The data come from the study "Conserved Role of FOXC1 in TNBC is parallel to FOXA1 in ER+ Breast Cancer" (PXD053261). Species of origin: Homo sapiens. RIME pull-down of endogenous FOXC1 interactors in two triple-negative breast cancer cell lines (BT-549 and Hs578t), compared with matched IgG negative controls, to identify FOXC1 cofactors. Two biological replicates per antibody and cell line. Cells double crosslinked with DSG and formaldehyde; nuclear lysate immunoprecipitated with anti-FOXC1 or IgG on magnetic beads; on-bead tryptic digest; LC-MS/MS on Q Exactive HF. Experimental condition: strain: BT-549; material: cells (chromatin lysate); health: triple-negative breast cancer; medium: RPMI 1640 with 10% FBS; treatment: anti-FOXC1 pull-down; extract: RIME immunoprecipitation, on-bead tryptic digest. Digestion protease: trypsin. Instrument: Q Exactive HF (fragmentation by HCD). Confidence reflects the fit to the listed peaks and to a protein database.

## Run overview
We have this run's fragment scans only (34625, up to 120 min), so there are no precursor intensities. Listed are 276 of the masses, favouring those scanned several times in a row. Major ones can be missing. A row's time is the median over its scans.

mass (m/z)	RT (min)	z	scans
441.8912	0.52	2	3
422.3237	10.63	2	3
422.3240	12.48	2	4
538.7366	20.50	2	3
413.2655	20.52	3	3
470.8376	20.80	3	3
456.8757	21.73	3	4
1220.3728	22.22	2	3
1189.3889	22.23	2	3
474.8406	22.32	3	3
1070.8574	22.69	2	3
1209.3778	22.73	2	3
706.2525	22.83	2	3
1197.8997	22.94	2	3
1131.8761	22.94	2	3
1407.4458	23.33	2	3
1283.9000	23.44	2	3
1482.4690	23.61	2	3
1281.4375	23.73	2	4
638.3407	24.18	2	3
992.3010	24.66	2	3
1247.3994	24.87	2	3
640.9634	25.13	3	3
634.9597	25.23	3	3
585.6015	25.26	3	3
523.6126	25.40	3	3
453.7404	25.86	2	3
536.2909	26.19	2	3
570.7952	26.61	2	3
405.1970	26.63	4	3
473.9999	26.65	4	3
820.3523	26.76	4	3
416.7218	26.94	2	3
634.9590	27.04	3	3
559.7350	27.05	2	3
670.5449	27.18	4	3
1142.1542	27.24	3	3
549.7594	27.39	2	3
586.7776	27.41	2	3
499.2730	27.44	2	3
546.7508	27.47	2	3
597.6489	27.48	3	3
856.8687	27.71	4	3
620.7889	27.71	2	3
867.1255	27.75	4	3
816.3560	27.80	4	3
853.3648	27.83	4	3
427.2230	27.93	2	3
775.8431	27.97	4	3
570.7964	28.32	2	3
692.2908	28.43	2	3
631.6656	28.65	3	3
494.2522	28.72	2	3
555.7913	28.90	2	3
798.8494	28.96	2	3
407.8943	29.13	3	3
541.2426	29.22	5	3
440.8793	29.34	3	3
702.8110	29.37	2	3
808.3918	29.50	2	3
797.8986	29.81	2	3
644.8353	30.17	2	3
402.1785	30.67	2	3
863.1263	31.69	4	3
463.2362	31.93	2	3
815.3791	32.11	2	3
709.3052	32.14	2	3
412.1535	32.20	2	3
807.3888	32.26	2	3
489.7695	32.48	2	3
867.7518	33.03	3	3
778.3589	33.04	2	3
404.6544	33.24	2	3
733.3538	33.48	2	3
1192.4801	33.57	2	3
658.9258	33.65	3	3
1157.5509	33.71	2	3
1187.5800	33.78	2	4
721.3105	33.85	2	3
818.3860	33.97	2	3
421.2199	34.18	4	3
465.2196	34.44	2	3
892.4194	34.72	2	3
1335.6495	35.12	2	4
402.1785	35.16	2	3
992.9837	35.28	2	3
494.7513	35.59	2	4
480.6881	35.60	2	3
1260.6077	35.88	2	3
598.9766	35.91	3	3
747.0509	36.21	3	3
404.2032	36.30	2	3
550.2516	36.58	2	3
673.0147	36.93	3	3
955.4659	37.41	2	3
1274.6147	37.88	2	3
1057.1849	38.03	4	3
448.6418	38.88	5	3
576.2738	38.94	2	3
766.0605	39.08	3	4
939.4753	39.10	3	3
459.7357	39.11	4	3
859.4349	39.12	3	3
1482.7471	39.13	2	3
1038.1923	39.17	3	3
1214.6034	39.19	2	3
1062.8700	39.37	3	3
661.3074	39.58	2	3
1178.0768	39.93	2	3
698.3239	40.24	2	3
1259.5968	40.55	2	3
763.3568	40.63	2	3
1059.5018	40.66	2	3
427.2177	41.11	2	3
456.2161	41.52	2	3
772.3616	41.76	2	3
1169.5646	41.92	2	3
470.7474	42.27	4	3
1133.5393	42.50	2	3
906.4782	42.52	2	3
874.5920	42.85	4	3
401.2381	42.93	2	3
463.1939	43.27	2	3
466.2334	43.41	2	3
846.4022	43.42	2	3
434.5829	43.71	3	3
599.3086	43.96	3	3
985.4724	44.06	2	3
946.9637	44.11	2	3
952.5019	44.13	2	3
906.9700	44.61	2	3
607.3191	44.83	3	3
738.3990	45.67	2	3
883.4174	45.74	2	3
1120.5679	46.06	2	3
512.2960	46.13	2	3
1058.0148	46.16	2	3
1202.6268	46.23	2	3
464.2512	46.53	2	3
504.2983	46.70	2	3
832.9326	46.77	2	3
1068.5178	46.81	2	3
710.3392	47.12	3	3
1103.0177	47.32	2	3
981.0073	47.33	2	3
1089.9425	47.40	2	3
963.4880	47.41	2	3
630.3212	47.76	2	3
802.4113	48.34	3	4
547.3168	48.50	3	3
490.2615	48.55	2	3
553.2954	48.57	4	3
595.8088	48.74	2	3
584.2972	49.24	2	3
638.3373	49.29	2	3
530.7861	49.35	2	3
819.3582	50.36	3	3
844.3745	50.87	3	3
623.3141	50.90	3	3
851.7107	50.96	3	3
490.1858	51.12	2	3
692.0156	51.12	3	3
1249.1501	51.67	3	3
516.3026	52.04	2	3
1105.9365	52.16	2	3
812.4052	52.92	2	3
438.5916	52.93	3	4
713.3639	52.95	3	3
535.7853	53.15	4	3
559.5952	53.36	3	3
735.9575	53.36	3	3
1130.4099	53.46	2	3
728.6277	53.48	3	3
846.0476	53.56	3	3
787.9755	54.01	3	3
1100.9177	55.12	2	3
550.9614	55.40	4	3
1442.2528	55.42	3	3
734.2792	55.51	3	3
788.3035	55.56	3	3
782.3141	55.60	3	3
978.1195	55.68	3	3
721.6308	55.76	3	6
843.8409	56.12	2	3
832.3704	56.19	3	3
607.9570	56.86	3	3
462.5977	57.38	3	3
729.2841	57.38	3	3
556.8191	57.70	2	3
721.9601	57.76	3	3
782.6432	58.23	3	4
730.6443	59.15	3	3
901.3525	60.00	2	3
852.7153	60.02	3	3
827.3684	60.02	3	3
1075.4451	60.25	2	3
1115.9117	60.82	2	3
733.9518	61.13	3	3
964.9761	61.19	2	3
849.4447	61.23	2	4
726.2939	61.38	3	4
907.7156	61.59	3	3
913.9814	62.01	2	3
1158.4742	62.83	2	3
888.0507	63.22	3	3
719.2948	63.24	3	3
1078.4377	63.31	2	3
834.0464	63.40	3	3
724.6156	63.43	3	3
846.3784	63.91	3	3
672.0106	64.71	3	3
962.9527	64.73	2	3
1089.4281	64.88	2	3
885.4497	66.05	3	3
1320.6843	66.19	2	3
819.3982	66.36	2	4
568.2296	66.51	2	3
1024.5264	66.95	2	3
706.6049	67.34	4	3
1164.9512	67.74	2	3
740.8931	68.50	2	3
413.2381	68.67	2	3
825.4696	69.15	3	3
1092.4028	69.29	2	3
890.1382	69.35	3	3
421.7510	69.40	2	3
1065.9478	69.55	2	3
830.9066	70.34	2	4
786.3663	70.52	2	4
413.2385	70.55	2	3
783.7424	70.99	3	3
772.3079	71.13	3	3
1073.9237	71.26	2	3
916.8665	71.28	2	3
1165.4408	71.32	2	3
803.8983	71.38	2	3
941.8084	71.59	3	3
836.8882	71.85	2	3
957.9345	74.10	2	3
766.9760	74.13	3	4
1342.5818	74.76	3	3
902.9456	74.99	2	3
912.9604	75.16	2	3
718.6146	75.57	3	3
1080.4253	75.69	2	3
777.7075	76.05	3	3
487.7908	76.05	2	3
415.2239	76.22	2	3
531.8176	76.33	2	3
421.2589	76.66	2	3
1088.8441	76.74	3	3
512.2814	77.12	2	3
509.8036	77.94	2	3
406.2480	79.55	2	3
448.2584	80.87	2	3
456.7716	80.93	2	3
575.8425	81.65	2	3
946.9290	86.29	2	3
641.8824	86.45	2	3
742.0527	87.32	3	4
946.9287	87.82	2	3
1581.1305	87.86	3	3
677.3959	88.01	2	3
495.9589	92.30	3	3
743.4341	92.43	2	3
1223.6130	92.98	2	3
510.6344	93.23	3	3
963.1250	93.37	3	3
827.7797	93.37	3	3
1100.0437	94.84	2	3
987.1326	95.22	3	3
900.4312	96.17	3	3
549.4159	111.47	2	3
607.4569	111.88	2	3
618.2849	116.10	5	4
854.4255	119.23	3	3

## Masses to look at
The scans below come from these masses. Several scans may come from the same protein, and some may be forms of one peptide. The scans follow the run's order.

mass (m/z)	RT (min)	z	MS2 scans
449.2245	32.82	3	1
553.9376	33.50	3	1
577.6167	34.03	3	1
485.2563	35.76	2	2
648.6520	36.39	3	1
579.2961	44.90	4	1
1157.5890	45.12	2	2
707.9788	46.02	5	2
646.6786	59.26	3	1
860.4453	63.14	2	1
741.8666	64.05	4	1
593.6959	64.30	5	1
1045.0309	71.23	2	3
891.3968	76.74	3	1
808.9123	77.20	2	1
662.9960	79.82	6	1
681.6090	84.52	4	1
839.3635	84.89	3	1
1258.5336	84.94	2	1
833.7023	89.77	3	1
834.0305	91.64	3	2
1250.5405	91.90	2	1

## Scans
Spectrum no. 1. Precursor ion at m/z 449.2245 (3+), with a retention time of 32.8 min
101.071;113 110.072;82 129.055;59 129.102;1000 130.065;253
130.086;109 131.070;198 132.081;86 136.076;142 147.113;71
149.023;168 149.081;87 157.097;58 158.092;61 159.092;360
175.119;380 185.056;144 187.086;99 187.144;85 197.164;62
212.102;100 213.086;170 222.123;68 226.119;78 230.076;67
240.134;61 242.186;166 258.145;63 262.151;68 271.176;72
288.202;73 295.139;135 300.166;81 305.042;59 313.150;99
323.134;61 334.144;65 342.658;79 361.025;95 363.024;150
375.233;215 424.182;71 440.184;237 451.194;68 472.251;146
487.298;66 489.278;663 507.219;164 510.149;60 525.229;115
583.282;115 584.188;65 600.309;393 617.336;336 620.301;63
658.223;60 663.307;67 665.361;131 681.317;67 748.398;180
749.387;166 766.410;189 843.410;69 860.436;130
Peak labels: y1 (175.119) | y2 (288.202) | y3 (375.233) | y4 (489.278) | y5 (617.336) | y7 (860.436) | b2 (230.076) | y1-NH3 (158.092) | y2-NH3 (271.176) | y4-NH3 (472.251) | y5-NH3 (600.309) | y5-H2O++ (300.166) | y7-NH3 (843.410) | imm Q (101.071) | imm W (159.092)
Possible identities:
1. DNKQGWQNSIR (99%)

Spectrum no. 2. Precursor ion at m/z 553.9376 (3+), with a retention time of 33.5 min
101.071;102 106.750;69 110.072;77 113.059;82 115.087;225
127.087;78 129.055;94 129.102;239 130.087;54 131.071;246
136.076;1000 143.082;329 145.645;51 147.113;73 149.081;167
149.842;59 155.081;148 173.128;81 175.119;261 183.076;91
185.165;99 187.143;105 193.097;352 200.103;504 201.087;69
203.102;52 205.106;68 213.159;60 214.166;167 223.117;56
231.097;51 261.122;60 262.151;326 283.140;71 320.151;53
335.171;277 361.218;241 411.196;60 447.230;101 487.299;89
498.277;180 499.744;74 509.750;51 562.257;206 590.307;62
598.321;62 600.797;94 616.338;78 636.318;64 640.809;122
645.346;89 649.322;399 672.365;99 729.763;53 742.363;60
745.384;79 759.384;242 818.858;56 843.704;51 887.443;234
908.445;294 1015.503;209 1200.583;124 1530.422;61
Peak labels: y1 (175.119) | y3 (361.218) | y4 (498.277) | y5 (645.346) | y6 (759.384) | y7 (887.443) | y8 (1015.503) | y10 (1200.583) | y10++ (600.797) | y11++ (649.322) | b2 (143.082) | b3 (200.103) | y6-NH3 (742.363) | y8-NH3++ (499.744) | y11-NH3++ (640.809) | a2 (115.087) | internal PG-CO (127.087) | internal PG (155.081) | internal YP (261.122) | internal PGQ (283.140) | internal PGQQ (411.196) | imm Q (101.071) | imm H (110.072) | imm Y (136.076)
Possible identities:
1. AAGYPGQQQNFHSVR (99%)

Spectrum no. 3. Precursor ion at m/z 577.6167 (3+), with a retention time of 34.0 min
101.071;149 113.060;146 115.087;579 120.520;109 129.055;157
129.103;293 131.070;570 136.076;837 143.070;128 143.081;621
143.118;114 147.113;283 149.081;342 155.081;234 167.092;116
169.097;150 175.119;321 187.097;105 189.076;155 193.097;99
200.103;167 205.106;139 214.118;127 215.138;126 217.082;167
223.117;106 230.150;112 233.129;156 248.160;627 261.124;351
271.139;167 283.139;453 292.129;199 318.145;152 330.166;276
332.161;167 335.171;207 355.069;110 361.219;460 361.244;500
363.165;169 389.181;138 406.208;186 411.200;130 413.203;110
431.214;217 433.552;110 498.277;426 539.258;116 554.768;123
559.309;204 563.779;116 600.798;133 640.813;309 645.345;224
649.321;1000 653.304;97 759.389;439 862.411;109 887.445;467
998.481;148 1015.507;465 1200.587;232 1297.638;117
Compared with scan 2, the neutral mass is about 71.04 Da heavier. The peaks in common include scan 2's y4, y5, y6, y7, y8, y10, y10++ and y11++. Shifted by that mass: that scan's b3 to 271.139 (b4 here).
Peak labels: y1 (175.119) | y3 (361.219) | y4 (498.277) | y5 (645.345) | y6 (759.389) | y7 (887.445) | y8 (1015.507) | y10 (1200.587) | y10++ (600.798) | y11 (1297.638) | y11++ (649.321) | b2 (143.081) | b3 (214.118) | b4 (271.139) | y8-NH3 (998.481) | y11-NH3++ (640.813) | a2 (115.087) | internal PG (155.081) | internal AAG (200.103) | internal YP-CO (233.129) | internal YP (261.124) | internal PGQ (283.139) | internal AGY (292.129) | internal GYP (318.145) | internal AAGY (363.165) | internal AGYP (389.181) | internal PGQQ (411.200) | internal PGQQQ (539.258) | imm Q (101.071) | imm Y (136.076)
Possible identities:
1. AAAGYPGQQQNFHSVR (99%)

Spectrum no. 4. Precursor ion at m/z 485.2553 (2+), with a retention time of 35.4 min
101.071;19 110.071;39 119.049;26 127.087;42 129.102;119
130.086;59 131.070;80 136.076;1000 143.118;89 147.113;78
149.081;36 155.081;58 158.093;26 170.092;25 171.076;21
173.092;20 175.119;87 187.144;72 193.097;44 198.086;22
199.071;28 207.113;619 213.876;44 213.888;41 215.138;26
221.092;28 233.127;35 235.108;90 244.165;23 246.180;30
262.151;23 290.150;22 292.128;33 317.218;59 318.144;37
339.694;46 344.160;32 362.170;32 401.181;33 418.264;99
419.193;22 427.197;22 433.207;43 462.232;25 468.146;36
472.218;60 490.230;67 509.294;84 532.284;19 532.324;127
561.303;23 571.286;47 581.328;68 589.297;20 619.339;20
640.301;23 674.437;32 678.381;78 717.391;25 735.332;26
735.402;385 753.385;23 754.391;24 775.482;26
Peak labels: y1 (147.113) | y2 (244.165) | y6 (678.381) | y6++ (339.694) | y7 (735.402) | b2 (235.108) | b3 (292.128) | y1-H2O (129.102) | y1-NH3 (130.086) | y7-H2O (717.391) | a2 (207.113) | internal GP-CO (127.087) | internal GP (155.081) | internal TL-CO (187.144) | internal YG-CO (193.097) | internal TL (215.138) | internal YG (221.092) | imm Y (136.076)
Possible identities:
1. AYGYTLGPK (90%)

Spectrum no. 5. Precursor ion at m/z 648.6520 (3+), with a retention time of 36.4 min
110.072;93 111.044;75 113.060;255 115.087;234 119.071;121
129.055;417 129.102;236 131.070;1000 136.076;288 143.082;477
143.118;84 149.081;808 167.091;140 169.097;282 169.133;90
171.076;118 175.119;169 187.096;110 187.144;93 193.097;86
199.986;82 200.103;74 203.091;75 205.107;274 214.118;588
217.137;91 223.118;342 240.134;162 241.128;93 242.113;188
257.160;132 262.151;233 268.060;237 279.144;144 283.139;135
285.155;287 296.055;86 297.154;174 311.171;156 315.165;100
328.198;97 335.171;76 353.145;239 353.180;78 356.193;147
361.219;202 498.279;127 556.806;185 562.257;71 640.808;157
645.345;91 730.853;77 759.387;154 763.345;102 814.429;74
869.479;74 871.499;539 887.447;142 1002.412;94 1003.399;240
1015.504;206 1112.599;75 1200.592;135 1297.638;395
Relative to scan 3, this peptide measures about 213.11 Da heavier. Recurring here: scan 3's y3, y4, y5, y6, y7, y8, y10 and y11.
Peak labels: y1 (175.119) | y3 (361.219) | y4 (498.279) | y5 (645.345) | y6 (759.387) | y7 (887.447) | y8 (1015.504) | y10 (1200.592) | y11 (1297.638) | y12++ (730.853) | b2 (143.082) | b3 (214.118) | b4 (285.155) | b5 (356.193) | y2-NH3 (257.160) | y4-NH3++ (241.128) | y11-NH3++ (640.808) | a2 (115.087) | a5 (328.198) | internal AAG (200.103) | internal PGQ (283.139) | imm H (110.072) | imm Y (136.076)
Possible identities:
1. AAAAAAGYPGQQQNFHSVR (99%)

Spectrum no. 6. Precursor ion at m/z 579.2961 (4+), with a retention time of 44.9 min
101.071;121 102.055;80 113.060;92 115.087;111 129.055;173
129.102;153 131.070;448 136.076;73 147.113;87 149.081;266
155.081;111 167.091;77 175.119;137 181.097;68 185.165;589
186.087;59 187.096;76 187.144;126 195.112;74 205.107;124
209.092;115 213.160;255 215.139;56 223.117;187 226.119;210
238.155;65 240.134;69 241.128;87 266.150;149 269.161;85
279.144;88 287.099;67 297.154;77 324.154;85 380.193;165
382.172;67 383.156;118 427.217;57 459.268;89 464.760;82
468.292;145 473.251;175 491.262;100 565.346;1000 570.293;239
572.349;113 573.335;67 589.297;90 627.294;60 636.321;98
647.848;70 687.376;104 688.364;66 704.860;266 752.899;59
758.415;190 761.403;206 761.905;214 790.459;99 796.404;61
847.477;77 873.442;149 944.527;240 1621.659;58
Peak labels: y1 (175.119) | y4 (468.292) | y5 (565.346) | y7 (790.459) | y8 (847.477) | y9 (944.527) | b2 (226.119) | b5 (491.262) | b2-NH3 (209.092) | b5-H2O (473.251) | b8-H2O (796.404) | a1 (101.071) | internal PPA (266.150) | internal DGN (287.099) | internal PPE (324.154) | internal PGPQ (380.193) | internal PPAPPE (589.297) | imm E (102.055)
Possible identities:
1. QPPPAPPEQADGNAPGPQPPPVR (90%)
Another precursor seems to contribute: QGVDADINGLR, charge 2, m/z 579.30; its peaks: b2 (186.087) | y4 (459.268) | y5 (572.349) | y6 (687.376) | y7 (758.415) | y8 (873.442)

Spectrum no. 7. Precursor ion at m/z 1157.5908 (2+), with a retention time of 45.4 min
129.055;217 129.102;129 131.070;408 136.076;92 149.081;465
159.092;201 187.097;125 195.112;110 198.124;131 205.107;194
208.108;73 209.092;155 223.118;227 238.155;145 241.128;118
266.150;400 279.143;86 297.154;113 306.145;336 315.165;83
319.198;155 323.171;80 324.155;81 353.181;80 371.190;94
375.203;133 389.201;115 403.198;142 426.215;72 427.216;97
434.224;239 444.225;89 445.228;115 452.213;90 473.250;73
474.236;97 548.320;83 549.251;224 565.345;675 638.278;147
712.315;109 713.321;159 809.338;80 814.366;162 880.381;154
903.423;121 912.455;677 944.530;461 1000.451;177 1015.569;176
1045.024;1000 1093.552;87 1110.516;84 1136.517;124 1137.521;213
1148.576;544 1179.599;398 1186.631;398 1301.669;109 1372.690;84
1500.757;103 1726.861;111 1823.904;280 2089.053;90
Peak labels: y5 (565.345) | y9 (944.530) | y10 (1015.569) | y12 (1186.631) | y13 (1301.669) | y14 (1372.690) | y15 (1500.757) | y17 (1726.861) | y18 (1823.904) | y18++ (912.455) | y21 (2089.053) | y21++ (1045.024) | y22++ (1093.552) | b3 (323.171) | y5-NH3 (548.320) | b2-H2O (208.108) | b2-NH3 (209.092) | b3-NH3 (306.145) | b4-NH3 (403.198) | b5-H2O (473.250) | b5-NH3 (474.236) | b11-H2O (1110.516) | a2 (198.124) | precursor-H2O++ (1148.576) | internal PP (195.112) | internal PPA (266.150) | internal PPE (324.155) | internal PPEQ (452.213) | internal PPEQAD (638.278)
Possible identities:
1. QPPPAPPEQADGNAPGPQPPPVR (90%)

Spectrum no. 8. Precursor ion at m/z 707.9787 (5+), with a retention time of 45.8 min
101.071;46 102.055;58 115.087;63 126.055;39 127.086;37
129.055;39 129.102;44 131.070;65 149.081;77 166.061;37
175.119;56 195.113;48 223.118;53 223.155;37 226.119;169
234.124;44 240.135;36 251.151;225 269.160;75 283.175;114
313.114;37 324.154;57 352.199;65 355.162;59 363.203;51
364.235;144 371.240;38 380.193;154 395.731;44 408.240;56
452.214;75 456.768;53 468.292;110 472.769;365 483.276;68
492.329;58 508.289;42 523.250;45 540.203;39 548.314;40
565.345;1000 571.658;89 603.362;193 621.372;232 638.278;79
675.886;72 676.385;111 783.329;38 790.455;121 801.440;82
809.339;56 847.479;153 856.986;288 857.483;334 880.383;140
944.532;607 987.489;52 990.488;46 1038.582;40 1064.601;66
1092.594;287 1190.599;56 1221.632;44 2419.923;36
Against scan 6, the neutral mass is about 1221.70 Da heavier. The peaks in common include that scan's y1, y4, y5, y7, y8 and y9.
Peak labels: y1 (175.119) | y3 (371.240) | y4 (468.292) | y5 (565.345) | y5++ (283.175) | y7 (790.455) | y7++ (395.731) | y8 (847.479) | y9 (944.532) | y9++ (472.769) | y10++ (508.289) | b2 (251.151) | b3 (364.235) | b4 (492.329) | b5 (621.372) | b7++ (408.240) | b8++ (456.768) | b12++ (675.886) | b13+++ (483.276) | b16++ (856.986) | b16+++ (571.658) | y5-NH3 (548.314) | y20-H2O++ (987.489) | b5-H2O (603.362) | a2 (223.155) | internal PP (195.113) | internal QP (226.119) | internal EPP (324.154) | internal PEQ (355.162) | internal PPPA (363.203) | internal PGPQ (380.193) | internal PPEQ (452.214) | internal PPEQA (523.250) | internal PPEQAD (638.278) | imm Q (101.071) | imm E (102.055) | b12++ M+1 (676.385) | b16++ M+1 (857.483)
Possible identities:
1. LHLKEPPPPGRQPPPAPPEQADGNAPGPQPPPVR (99%)

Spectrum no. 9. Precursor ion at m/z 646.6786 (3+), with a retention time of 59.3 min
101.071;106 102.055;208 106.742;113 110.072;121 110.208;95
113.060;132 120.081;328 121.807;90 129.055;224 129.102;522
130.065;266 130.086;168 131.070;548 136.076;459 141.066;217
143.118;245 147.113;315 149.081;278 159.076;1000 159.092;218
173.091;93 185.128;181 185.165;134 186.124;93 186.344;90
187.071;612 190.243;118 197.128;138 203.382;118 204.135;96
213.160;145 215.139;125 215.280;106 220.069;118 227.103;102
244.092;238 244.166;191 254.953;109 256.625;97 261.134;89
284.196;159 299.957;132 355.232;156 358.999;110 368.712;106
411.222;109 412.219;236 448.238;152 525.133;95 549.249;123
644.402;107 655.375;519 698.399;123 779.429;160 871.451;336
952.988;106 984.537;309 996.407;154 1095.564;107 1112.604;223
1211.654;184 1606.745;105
Peak labels: y1 (147.113) | y2 (244.166) | y6 (655.375) | y8 (871.451) | y9 (984.537) | y10 (1112.604) | y11 (1211.654) | y13++ (698.399) | b2 (187.071) | b3 (244.092) | y1-H2O (129.102) | y1-NH3 (130.086) | y3-NH3 (355.232) | y10-NH3 (1095.564) | a2 (159.076) | internal GLL (284.196) | internal PEGK (412.219) | imm Q (101.071) | imm E (102.055)
Possible identities:
1. DAGEGLLAVQITDPEGKPK (99%)

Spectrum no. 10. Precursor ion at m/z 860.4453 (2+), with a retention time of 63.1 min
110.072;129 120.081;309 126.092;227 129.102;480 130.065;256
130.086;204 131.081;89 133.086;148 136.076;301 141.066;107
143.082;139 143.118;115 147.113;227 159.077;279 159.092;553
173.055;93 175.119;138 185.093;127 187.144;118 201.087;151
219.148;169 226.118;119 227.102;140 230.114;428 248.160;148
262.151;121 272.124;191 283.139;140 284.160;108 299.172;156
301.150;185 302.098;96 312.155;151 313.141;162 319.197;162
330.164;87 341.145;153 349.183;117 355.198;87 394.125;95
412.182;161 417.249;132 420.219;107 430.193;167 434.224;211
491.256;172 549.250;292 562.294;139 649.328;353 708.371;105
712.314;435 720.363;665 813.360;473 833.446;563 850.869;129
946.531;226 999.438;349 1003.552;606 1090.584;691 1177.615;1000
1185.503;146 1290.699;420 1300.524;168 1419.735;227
Peak labels: y1 (175.119) | y2 (262.151) | y3 (349.183) | y4 (420.219) | y5 (491.256) | y6 (562.294) | y7 (649.328) | y8 (720.363) | y9 (833.446) | y10 (946.531) | y11 (1003.552) | y12 (1090.584) | y13 (1177.615) | y14 (1290.699) | y15 (1419.735) | b2 (159.077) | b3 (230.114) | b4 (301.150) | b5 (430.193) | b2-H2O (141.066) | b4-H2O (283.139) | b5-H2O (412.182) | a2 (131.081) | internal AA (143.082) | internal AE (201.087) | internal AAE (272.124) | internal ELS-H2O (312.155) | internal ELS (330.164)
Possible identities:
1. SAAAELSSGLLASAAASSR (99%)

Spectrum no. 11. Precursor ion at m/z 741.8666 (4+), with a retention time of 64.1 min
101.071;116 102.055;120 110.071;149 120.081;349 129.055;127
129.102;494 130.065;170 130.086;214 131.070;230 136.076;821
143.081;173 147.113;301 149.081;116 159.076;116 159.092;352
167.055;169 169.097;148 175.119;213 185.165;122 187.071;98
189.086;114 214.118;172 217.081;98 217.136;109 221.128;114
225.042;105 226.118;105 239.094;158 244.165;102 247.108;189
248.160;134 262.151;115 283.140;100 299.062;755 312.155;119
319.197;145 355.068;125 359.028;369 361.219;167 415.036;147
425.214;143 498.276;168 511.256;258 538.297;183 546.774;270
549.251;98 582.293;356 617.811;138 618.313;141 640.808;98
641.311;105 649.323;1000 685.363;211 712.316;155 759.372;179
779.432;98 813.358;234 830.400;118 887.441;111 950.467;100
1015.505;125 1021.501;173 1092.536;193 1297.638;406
Relative to scan 5, this peptide measures about 1020.50 Da heavier. Recurring here: that scan's y1, y3, y4, y7, y8 and y11.
Peak labels: y1 (175.119) | y3 (361.219) | y4 (498.276) | y7 (887.441) | y8 (1015.505) | y11 (1297.638) | y11++ (649.323) | y15++ (830.400) | b11 (950.467) | b12 (1021.501) | b12++ (511.256) | b13 (1092.536) | b13++ (546.774) | b14++ (582.293) | b15++ (617.811) | y11-NH3++ (640.808) | a2 (101.071) | internal AA (143.081) | internal AS (159.076) | internal AAA (214.118) | internal PGQ (283.140) | imm H (110.071) | imm F (120.081) | imm Y (136.076) | b15++ M+1 (618.313) | y11-NH3++ M+1 (641.311)
Possible identities:
1. AGGDLGHLASAAAAAAAAGYPGQQQNFHSVR (90%)

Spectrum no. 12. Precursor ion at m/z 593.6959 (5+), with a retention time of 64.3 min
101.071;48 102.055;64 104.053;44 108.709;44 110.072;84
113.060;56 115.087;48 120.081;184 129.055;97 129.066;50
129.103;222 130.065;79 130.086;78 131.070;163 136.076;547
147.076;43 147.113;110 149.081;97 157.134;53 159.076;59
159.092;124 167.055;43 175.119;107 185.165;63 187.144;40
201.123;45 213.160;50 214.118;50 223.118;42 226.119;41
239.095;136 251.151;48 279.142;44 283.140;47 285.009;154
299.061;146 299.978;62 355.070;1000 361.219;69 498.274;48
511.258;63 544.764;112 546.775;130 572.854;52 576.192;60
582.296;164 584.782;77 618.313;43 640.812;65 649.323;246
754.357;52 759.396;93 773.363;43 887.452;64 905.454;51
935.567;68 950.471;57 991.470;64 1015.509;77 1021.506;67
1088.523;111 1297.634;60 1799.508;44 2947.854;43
Same neutral mass as scan 11, in a different charge state and at about the same time. The peaks in common include that scan's b14++, y1, y3, y4, y7, y8, y11 and y11++.
Peak labels: y1 (175.119) | y3 (361.219) | y4 (498.274) | y6 (759.396) | y7 (887.452) | y8 (1015.509) | y11 (1297.634) | y11++ (649.323) | b2 (129.066) | b11 (950.471) | b12 (1021.506) | b12++ (511.258) | b13++ (546.775) | b14++ (582.296) | y11-NH3++ (640.812) | a2 (101.071) | internal AAA (214.118) | internal PGQ (283.140) | imm H (110.072) | imm F (120.081) | imm Y (136.076)
Possible identities:
1. AGGDLGHLASAAAAAAAAGYPGQQQNFHSVR (90%)

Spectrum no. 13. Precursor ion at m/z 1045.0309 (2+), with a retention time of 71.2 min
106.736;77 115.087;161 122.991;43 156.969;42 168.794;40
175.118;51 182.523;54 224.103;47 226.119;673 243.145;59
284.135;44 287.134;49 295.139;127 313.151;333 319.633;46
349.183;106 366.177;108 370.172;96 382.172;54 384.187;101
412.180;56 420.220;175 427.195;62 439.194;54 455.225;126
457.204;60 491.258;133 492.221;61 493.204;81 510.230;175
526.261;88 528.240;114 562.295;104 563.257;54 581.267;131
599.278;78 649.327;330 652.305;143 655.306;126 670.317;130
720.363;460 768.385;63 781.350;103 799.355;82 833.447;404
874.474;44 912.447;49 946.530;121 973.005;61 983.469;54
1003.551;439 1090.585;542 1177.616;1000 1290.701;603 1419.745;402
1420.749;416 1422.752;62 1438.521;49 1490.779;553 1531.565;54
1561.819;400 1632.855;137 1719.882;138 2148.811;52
Compared with scan 10, the neutral mass is about 369.17 Da heavier. Shared peaks include that scan's y8, y9, y10, y11, y12, y13, y14 and y15. Shifted by that mass: scan 10's b2 to 528.240 (b6 here), b3 to 599.278 (b7 here), b4 to 670.317 (b8 here), b5 to 799.355 (b9 here).
Peak labels: y1 (175.118) | y3 (349.183) | y4 (420.220) | y5 (491.258) | y6 (562.295) | y7 (649.327) | y8 (720.363) | y9 (833.447) | y10 (946.530) | y11 (1003.551) | y12 (1090.585) | y13 (1177.616) | y14 (1290.701) | y15 (1419.745) | y16 (1490.779) | y17 (1561.819) | y18 (1632.855) | y19 (1719.882) | y21++ (973.005) | b4 (370.172) | b5 (457.204) | b6 (528.240) | b7 (599.278) | b8 (670.317) | b9 (799.355) | b10 (912.447) | b3-H2O (224.103) | b5-H2O (439.194) | b6-H2O (510.230) | b7-H2O (581.267) | b8-H2O (652.305) | b9-H2O (781.350) | internal PQ (226.119) | internal QSA (287.134) | internal SPQ-H2O (295.139) | internal SPQ (313.151) | internal PQSA (384.187) | internal PQSAA (455.225) | internal PQSAAA (526.261) | y15 M+1 (1420.749)
Possible identities:
1. GSPQSAAAELSSGLLASAAASSR (99%)

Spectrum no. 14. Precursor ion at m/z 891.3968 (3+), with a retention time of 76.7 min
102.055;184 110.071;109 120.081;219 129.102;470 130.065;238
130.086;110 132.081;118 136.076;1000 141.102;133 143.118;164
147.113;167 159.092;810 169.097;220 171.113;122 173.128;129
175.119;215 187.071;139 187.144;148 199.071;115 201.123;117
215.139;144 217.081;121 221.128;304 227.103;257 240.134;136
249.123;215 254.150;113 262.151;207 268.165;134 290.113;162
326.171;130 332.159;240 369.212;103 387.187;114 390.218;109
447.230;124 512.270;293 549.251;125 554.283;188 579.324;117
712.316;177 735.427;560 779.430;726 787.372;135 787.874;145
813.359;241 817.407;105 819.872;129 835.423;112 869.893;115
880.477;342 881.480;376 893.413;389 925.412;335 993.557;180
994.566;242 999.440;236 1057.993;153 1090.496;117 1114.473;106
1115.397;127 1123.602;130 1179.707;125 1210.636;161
Peak labels: y1 (175.119) | y6 (735.427) | y15++ (925.412) | y15-CH4SO++ (893.413) | b3-H2O (290.113) | internal LDP (326.171) | imm E (102.055) | imm F (120.081) | imm Y (136.076) | imm W (159.092)
Possible identities:
1. GSYWTLDPDSYNM(ox)FEN(deam)GSFLRR (50%)

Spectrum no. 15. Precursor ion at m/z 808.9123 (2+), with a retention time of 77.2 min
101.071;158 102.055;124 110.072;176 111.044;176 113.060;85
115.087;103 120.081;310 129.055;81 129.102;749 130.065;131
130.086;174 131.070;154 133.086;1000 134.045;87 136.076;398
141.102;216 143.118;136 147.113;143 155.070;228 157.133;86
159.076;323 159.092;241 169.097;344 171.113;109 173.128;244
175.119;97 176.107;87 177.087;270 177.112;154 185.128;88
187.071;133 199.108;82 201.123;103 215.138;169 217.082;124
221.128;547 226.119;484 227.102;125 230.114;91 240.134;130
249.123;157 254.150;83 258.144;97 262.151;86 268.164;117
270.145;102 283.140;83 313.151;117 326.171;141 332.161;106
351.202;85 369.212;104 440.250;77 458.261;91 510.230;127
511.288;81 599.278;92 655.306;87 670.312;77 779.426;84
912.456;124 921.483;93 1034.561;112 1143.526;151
Relative to scan 13, this peptide measures about 472.24 Da lighter. Recurring here: scan 13's b7 and b8. Shifted by that mass: that scan's y7 to 177.087 (y2 here).
Peak labels: y2 (177.087) | b7 (599.278) | b8 (670.312) | b13 (1143.526) | y2-H2O (159.076) | y3-H2O (230.114) | b6-H2O (510.230) | imm Q (101.071) | imm E (102.055)
Possible identities:
1. GSPQSAAAELSSGLLASA (85%)

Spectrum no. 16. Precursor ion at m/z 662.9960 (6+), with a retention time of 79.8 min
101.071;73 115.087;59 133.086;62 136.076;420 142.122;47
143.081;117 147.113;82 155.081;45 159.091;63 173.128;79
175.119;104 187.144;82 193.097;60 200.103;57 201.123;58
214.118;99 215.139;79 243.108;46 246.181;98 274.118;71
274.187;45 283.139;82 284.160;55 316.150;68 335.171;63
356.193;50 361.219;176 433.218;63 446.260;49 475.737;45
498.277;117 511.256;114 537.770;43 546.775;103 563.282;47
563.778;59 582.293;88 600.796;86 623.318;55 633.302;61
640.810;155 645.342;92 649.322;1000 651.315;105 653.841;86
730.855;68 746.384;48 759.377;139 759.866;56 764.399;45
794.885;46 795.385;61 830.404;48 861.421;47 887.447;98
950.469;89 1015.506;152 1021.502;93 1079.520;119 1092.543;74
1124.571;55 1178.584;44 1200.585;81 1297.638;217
Peak labels: y1 (175.119) | y2 (274.187) | y3 (361.219) | y4 (498.277) | y5 (645.342) | y7 (887.447) | y8 (1015.506) | y10 (1200.585) | y10++ (600.796) | y11 (1297.638) | y11++ (649.322) | y11+++ (433.218) | y12++ (730.855) | y14++ (794.885) | y15++ (830.404) | b2 (215.139) | b5 (651.315) | b6 (764.399) | y9-H2O++ (563.282) | y9-NH3++ (563.778) | y11-NH3++ (640.810) | b3-H2O (284.160) | b5-H2O (633.302) | b6-H2O (746.384) | b7-NH3 (861.421) | a2 (187.144) | a5 (623.318) | internal AA-CO (115.087) | internal AA (143.081) | internal PG (155.081) | internal QA (200.103) | internal AAA (214.118) | internal NQ (243.108) | internal SW (274.118) | internal PGQ (283.139) | internal LNQ (356.193) | imm Q (101.071) | imm Y (136.076) | imm W (159.091) | y14++ M+1 (795.385)
Possible identities:
1. LTSWYLNQAGGDLGHLASAAAAAAAAGYPGQQQNFHSVR selected as M+3 (70%)
2. LTSWYLN(deam)QAGGDLGHLASAAAAAAAAGYPGQQQNFHSVR selected as M+2 (10%)
A deamidated peptide is hard to tell from a heavier isotope of the unmodified one.

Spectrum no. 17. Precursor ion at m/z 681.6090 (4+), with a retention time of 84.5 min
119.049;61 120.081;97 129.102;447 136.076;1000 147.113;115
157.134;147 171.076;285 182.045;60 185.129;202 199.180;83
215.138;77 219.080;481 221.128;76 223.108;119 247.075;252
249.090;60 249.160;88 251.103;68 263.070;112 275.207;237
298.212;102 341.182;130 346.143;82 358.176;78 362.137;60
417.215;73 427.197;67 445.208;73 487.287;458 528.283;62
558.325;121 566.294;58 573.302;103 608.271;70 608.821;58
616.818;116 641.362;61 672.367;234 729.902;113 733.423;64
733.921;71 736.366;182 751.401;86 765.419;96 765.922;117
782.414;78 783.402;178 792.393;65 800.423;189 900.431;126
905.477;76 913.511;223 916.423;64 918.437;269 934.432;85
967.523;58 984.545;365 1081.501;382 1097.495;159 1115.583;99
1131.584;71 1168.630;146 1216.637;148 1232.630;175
Peak labels: y1 (147.113) | y2 (275.207) | y4 (487.287) | y5 (558.325) | y6 (672.367) | y7 (800.423) | y8 (913.511) | y9 (984.545) | y10 (1131.584) | y10++ (566.294) | y11 (1232.630) | y11++ (616.818) | y13++ (729.902) | y14++ (765.419) | b2 (247.075) | b3 (346.143) | b8 (918.437) | b9 (1081.501) | y1-H2O (129.102) | y7-H2O (782.414) | y7-NH3 (783.402) | y9-NH3 (967.523) | y11-CH4SO (1168.630) | y14-CH4SO++ (733.423) | b8-H2O (900.431) | a2 (219.080) | internal IA-CO (157.134) | internal IA (185.129) | internal IT (215.138) | internal YS-CO (223.108) | internal TM(ox) (249.090) | internal YS (251.103) | internal IAL (298.212) | internal PDK (341.182) | internal PPY (358.176) | internal PPYS (445.208) | internal PPYSY (608.271) | imm Y (136.076) | y14-CH4SO++ M+1 (733.921) | y14++ M+1 (765.922)
Possible identities:
1. DMVKPPYSYIALITM(ox)AIQNAPDKK (99%)

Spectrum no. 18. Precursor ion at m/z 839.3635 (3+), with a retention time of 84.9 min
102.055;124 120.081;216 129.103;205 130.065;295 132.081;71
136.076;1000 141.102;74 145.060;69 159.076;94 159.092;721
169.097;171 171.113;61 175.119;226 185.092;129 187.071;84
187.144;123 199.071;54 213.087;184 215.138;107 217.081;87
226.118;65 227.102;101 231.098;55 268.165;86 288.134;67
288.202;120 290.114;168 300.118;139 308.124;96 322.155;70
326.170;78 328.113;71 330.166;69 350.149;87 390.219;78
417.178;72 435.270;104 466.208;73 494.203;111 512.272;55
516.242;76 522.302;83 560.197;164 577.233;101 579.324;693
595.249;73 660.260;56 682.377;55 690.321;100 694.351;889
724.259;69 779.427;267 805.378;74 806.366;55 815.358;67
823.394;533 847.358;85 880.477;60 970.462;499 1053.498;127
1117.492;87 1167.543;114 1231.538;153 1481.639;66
Peak labels: y1 (175.119) | y2 (288.202) | y3 (435.270) | y4 (522.302) | y5 (579.324) | y6 (694.351) | y7 (823.394) | y8 (970.462) | y9 (1117.492) | y10 (1231.538) | y12 (1481.639) | y14++ (847.358) | b2 (145.060) | b3 (308.124) | b4 (494.203) | b5 (595.249) | y7-H2O (805.378) | y7-NH3 (806.366) | y9-CH4SO (1053.498) | y10-CH4SO (1167.543) | y14-CH4SO++ (815.358) | b3-H2O (290.114) | b5-H2O (577.233) | b6-H2O (690.321) | a4 (466.208) | internal DP-CO (185.092) | internal TL-CO (187.144) | internal DP (213.087) | internal TL (215.138) | internal WT (288.134) | internal PDS (300.118) | internal YW-CO (322.155) | internal LDP (326.170) | internal DPD (328.113) | internal TLD (330.166) | internal YW (350.149) | internal WTLD (516.242) | internal PDSYNM(ox) (724.259) | imm E (102.055) | imm F (120.081) | imm Y (136.076) | imm W (159.092)
Possible identities:
1. GSYWTLDPDSYNM(ox)FEN(deam)GSFLR (99%)

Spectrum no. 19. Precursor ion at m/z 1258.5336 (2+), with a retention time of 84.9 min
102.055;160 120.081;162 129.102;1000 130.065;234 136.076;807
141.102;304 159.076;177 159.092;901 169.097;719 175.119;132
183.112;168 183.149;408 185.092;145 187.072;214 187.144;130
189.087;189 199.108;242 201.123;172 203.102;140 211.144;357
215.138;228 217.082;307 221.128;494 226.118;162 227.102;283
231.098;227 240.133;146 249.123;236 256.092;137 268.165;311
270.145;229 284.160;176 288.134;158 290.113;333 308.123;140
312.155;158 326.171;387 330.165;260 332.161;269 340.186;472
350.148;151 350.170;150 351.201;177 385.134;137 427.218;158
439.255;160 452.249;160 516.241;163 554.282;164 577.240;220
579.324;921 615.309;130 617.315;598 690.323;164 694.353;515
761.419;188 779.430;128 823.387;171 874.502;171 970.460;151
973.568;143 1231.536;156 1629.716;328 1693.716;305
Same neutral mass as scan 18, in a different charge state and at about the same time. Recurring here: that scan's b3, y1, y5, y6, y7, y8 and y10.
Peak labels: y1 (175.119) | y5 (579.324) | y6 (694.353) | y7 (823.387) | y8 (970.460) | y10 (1231.536) | b3 (308.123) | y14-CH4SO (1629.716) | b3-H2O (290.113) | b5-H2O (577.240) | b6-H2O (690.323) | internal TLD-H2O (312.155) | internal LDP (326.171) | internal TLD (330.165) | internal TLDP (427.218) | internal WTLD (516.241) | imm E (102.055) | imm F (120.081) | imm Y (136.076) | imm W (159.092)
Possible identities:
1. GSYWTLDPDSYNM(ox)FEN(deam)GSFLR (90%)

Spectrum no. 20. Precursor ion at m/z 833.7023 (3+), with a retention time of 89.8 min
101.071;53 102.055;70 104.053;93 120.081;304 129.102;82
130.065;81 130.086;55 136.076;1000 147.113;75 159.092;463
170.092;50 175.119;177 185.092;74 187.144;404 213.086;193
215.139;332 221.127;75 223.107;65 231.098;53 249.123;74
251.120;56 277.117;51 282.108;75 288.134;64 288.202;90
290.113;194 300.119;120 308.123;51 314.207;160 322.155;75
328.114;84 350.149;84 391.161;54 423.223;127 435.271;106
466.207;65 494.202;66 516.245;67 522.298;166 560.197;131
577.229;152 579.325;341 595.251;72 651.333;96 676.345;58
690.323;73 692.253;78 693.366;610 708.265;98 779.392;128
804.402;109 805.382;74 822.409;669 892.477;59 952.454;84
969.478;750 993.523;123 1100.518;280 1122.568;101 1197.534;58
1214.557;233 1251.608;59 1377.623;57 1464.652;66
Compared with scan 19, this peptide measures about 16.97 Da lighter. Recurring here: scan 19's b3, y1 and y5. Shifted by that mass: that scan's y10 to 1214.557.
Peak labels: y1 (175.119) | y2 (288.202) | y3 (435.271) | y4 (522.298) | y5 (579.325) | y6 (693.366) | y7 (822.409) | y8 (969.478) | y9 (1100.518) | y10 (1214.557) | y11 (1377.623) | y12 (1464.652) | b3 (308.123) | b4 (494.202) | b5 (595.251) | y6-NH3 (676.345) | y7-H2O (804.402) | y7-NH3 (805.382) | y8-NH3 (952.454) | y10-NH3 (1197.534) | b3-H2O (290.113) | b6-H2O (690.323) | a4 (466.207) | internal DP-CO (185.092) | internal TL-CO (187.144) | internal DP (213.086) | internal TL (215.139) | internal FE-CO (249.123) | internal FE (277.117) | internal PDS-H2O (282.108) | internal WT (288.134) | internal PDS (300.119) | internal YW-CO (322.155) | internal DPD (328.114) | internal YW (350.149) | internal FEN (391.161) | internal WTLD (516.245) | internal PDSYNM (708.265) | imm E (102.055) | imm M (104.053) | imm F (120.081) | imm Y (136.076) | imm W (159.092)
Possible identities:
1. GSYWTLDPDSYNMFENGSFLR (99%)

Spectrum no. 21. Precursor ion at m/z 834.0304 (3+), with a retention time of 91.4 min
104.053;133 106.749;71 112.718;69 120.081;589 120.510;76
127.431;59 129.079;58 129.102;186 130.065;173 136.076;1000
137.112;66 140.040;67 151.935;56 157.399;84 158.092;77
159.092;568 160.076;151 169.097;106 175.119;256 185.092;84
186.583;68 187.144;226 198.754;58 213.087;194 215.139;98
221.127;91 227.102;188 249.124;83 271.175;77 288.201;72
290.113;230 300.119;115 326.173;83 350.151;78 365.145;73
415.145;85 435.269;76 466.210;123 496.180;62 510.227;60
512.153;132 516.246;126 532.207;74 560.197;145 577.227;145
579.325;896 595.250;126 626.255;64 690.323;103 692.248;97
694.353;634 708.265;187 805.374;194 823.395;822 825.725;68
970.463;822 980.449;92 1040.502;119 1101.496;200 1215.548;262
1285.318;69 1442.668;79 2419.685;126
Against scan 20, the neutral mass is about 0.98 Da heavier. Shared peaks include that scan's b5, y1, y2, y3 and y5. Moved by the same mass: scan 20's y6 to 694.353, y7 to 823.395, y8 to 970.463, y9 to 1101.496, y10 to 1215.548.
Peak labels: y1 (175.119) | y2 (288.201) | y3 (435.269) | y5 (579.325) | y6 (694.353) | y7 (823.395) | y8 (970.463) | y9 (1101.496) | y10 (1215.548) | b5 (595.250) | y1-NH3 (158.092) | y2-NH3 (271.175) | y7-H2O (805.374) | b3-H2O (290.113) | b6-H2O (690.323) | internal DP-CO (185.092) | internal TL-CO (187.144) | internal DP (213.087) | internal TL (215.139) | internal PDS (300.119) | internal LDP (326.173) | internal YW (350.151) | internal SYN (365.145) | internal DPDS (415.145) | internal WTLD (516.246) | internal PDSYN (577.227) | internal PDSYNM (708.265) | imm M (104.053) | imm F (120.081) | imm Y (136.076) | imm W (159.092)
Possible identities:
1. GSYWTLDPDSYNMFEN(deam)GSFLR (99%)

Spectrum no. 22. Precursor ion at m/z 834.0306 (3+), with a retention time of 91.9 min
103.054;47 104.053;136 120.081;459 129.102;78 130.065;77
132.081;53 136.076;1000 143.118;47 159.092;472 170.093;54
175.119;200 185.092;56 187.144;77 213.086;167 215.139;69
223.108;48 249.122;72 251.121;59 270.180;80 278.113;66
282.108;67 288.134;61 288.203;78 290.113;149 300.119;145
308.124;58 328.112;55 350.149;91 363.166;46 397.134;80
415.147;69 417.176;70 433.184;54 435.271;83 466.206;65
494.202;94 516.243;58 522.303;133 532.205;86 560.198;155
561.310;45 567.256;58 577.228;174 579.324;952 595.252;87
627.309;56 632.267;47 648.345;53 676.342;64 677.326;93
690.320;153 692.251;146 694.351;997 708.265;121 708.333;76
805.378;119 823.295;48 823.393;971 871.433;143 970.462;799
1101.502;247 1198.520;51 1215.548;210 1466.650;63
The same precursor as scan 21. Recurring here: that scan's y2, y3, y5, y6, y7, y8, y9 and y10.
Peak labels: y1 (175.119) | y2 (288.203) | y3 (435.271) | y4 (522.303) | y5 (579.324) | y6 (694.351) | y7 (823.393) | y8 (970.462) | y9 (1101.502) | y10 (1215.548) | b3 (308.124) | b4 (494.202) | b5 (595.252) | b6 (708.333) | y5-H2O (561.310) | y6-H2O (676.342) | y6-NH3 (677.326) | y7-H2O (805.378) | y10-NH3 (1198.520) | b3-H2O (290.113) | b6-H2O (690.320) | a4 (466.206) | a5 (567.256) | internal DP-CO (185.092) | internal TL-CO (187.144) | internal DP (213.086) | internal TL (215.139) | internal YN (278.113) | internal PDS-H2O (282.108) | internal WT (288.134) | internal PDS (300.119) | internal DPD (328.112) | internal YW (350.149) | internal DPDS (415.147) | internal WTLD (516.243) | internal PDSYN (577.228) | internal PDSYNM (708.265) | imm M (104.053) | imm F (120.081) | imm Y (136.076) | imm W (159.092)
Possible identities:
1. GSYWTLDPDSYNMFEN(deam)GSFLR (99%)

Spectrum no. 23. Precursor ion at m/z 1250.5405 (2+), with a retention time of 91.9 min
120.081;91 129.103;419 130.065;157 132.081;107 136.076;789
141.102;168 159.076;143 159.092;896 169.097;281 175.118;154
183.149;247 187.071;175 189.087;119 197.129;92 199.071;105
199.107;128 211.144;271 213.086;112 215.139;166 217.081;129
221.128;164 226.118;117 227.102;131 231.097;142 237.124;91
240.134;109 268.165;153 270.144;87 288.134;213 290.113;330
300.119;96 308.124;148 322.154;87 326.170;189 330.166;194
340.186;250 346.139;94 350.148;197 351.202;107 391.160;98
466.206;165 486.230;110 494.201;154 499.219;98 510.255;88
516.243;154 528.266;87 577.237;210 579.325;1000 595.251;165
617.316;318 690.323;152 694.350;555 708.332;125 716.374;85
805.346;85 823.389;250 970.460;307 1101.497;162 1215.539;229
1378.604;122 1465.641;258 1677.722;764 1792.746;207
Same neutral mass as scan 21, in a different charge state. Shared peaks include scan 21's b5, y1, y5, y6, y7, y8, y9 and y10.
Peak labels: y1 (175.118) | y5 (579.325) | y6 (694.350) | y7 (823.389) | y8 (970.460) | y9 (1101.497) | y10 (1215.539) | y11 (1378.604) | y12 (1465.641) | y15 (1792.746) | b3 (308.124) | b4 (494.201) | b5 (595.251) | b6 (708.332) | b3-H2O (290.113) | b5-H2O (577.237) | b6-H2O (690.323) | b7-H2O (805.346) | a4 (466.206) | internal TL-H2O (197.129) | internal DP (213.086) | internal TL (215.139) | internal WT (288.134) | internal PDS (300.119) | internal YW-CO (322.154) | internal LDP (326.170) | internal TLD (330.166) | internal YW (350.148) | internal WTLD (516.243) | imm F (120.081) | imm Y (136.076) | imm W (159.092)
Possible identities:
1. GSYWTLDPDSYNMFEN(deam)GSFLR (99%)

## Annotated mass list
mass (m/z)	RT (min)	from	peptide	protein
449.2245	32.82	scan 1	DNKQGWQNSIR	FOXC1
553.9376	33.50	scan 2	AAGYPGQQQNFHSVR	FOXC1
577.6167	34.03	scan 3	AAAGYPGQQQNFHSVR	FOXC1
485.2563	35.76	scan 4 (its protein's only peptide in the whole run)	AYGYTLGPK	NEB (rests on one peptide)
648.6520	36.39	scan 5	AAAAAAGYPGQQQNFHSVR	FOXC1
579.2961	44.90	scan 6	QPPPAPPEQADGNAPGPQPPPVR	FOXC1
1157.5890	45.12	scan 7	QPPPAPPEQADGNAPGPQPPPVR	FOXC1
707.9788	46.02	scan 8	LHLKEPPPPGRQPPPAPPEQADGNAPGPQPPPVR	FOXC1
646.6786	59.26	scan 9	DAGEGLLAVQITDPEGKPK	FLNA
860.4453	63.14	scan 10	SAAAELSSGLLASAAASSR	FOXC1
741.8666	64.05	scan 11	AGGDLGHLASAAAAAAAAGYPGQQQNFHSVR	FOXC1
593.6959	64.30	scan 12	AGGDLGHLASAAAAAAAAGYPGQQQNFHSVR	FOXC1
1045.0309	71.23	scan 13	GSPQSAAAELSSGLLASAAASSR	FOXC1
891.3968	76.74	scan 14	GSYWTLDPDSYNM(ox)FEN(deam)GSFLRR (uncertain)	FOXC1 (or a close relative), if the peptide is right
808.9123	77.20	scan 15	GSPQSAAAELSSGLLASA	FOXC1
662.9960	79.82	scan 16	LTSWYLNQAGGDLGHLASAAAAAAAAGYPGQQQNFHSVR selected as M+3 (uncertain)	FOXC1
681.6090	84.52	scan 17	DMVKPPYSYIALITM(ox)AIQNAPDKK	FOXC1
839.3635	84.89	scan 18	GSYWTLDPDSYNM(ox)FEN(deam)GSFLR	FOXC1 (or a close relative)
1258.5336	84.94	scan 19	GSYWTLDPDSYNM(ox)FEN(deam)GSFLR	FOXC1 (or a close relative)
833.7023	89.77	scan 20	GSYWTLDPDSYNMFENGSFLR	FOXC1 (or a close relative)
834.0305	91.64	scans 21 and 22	GSYWTLDPDSYNMFEN(deam)GSFLR	FOXC1 (or a close relative)
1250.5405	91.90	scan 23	GSYWTLDPDSYNMFEN(deam)GSFLR	FOXC1 (or a close relative)

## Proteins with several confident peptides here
- Scans 1, 2, 3, 5, 6, 7, 8, 10, 11, 12, 13, 15, 16, 17, 18, 19, 20, 21, 22 and 23: 13 peptides of Forkhead box protein C1 (FOXC1, Q12948). These scans cover residues 75-98, 117-127, 149-169, 189-222, 319-341 and 470-508 of its 553 residues. 1 of the peptides could also come from a close relative. Scan 14 may belong here too.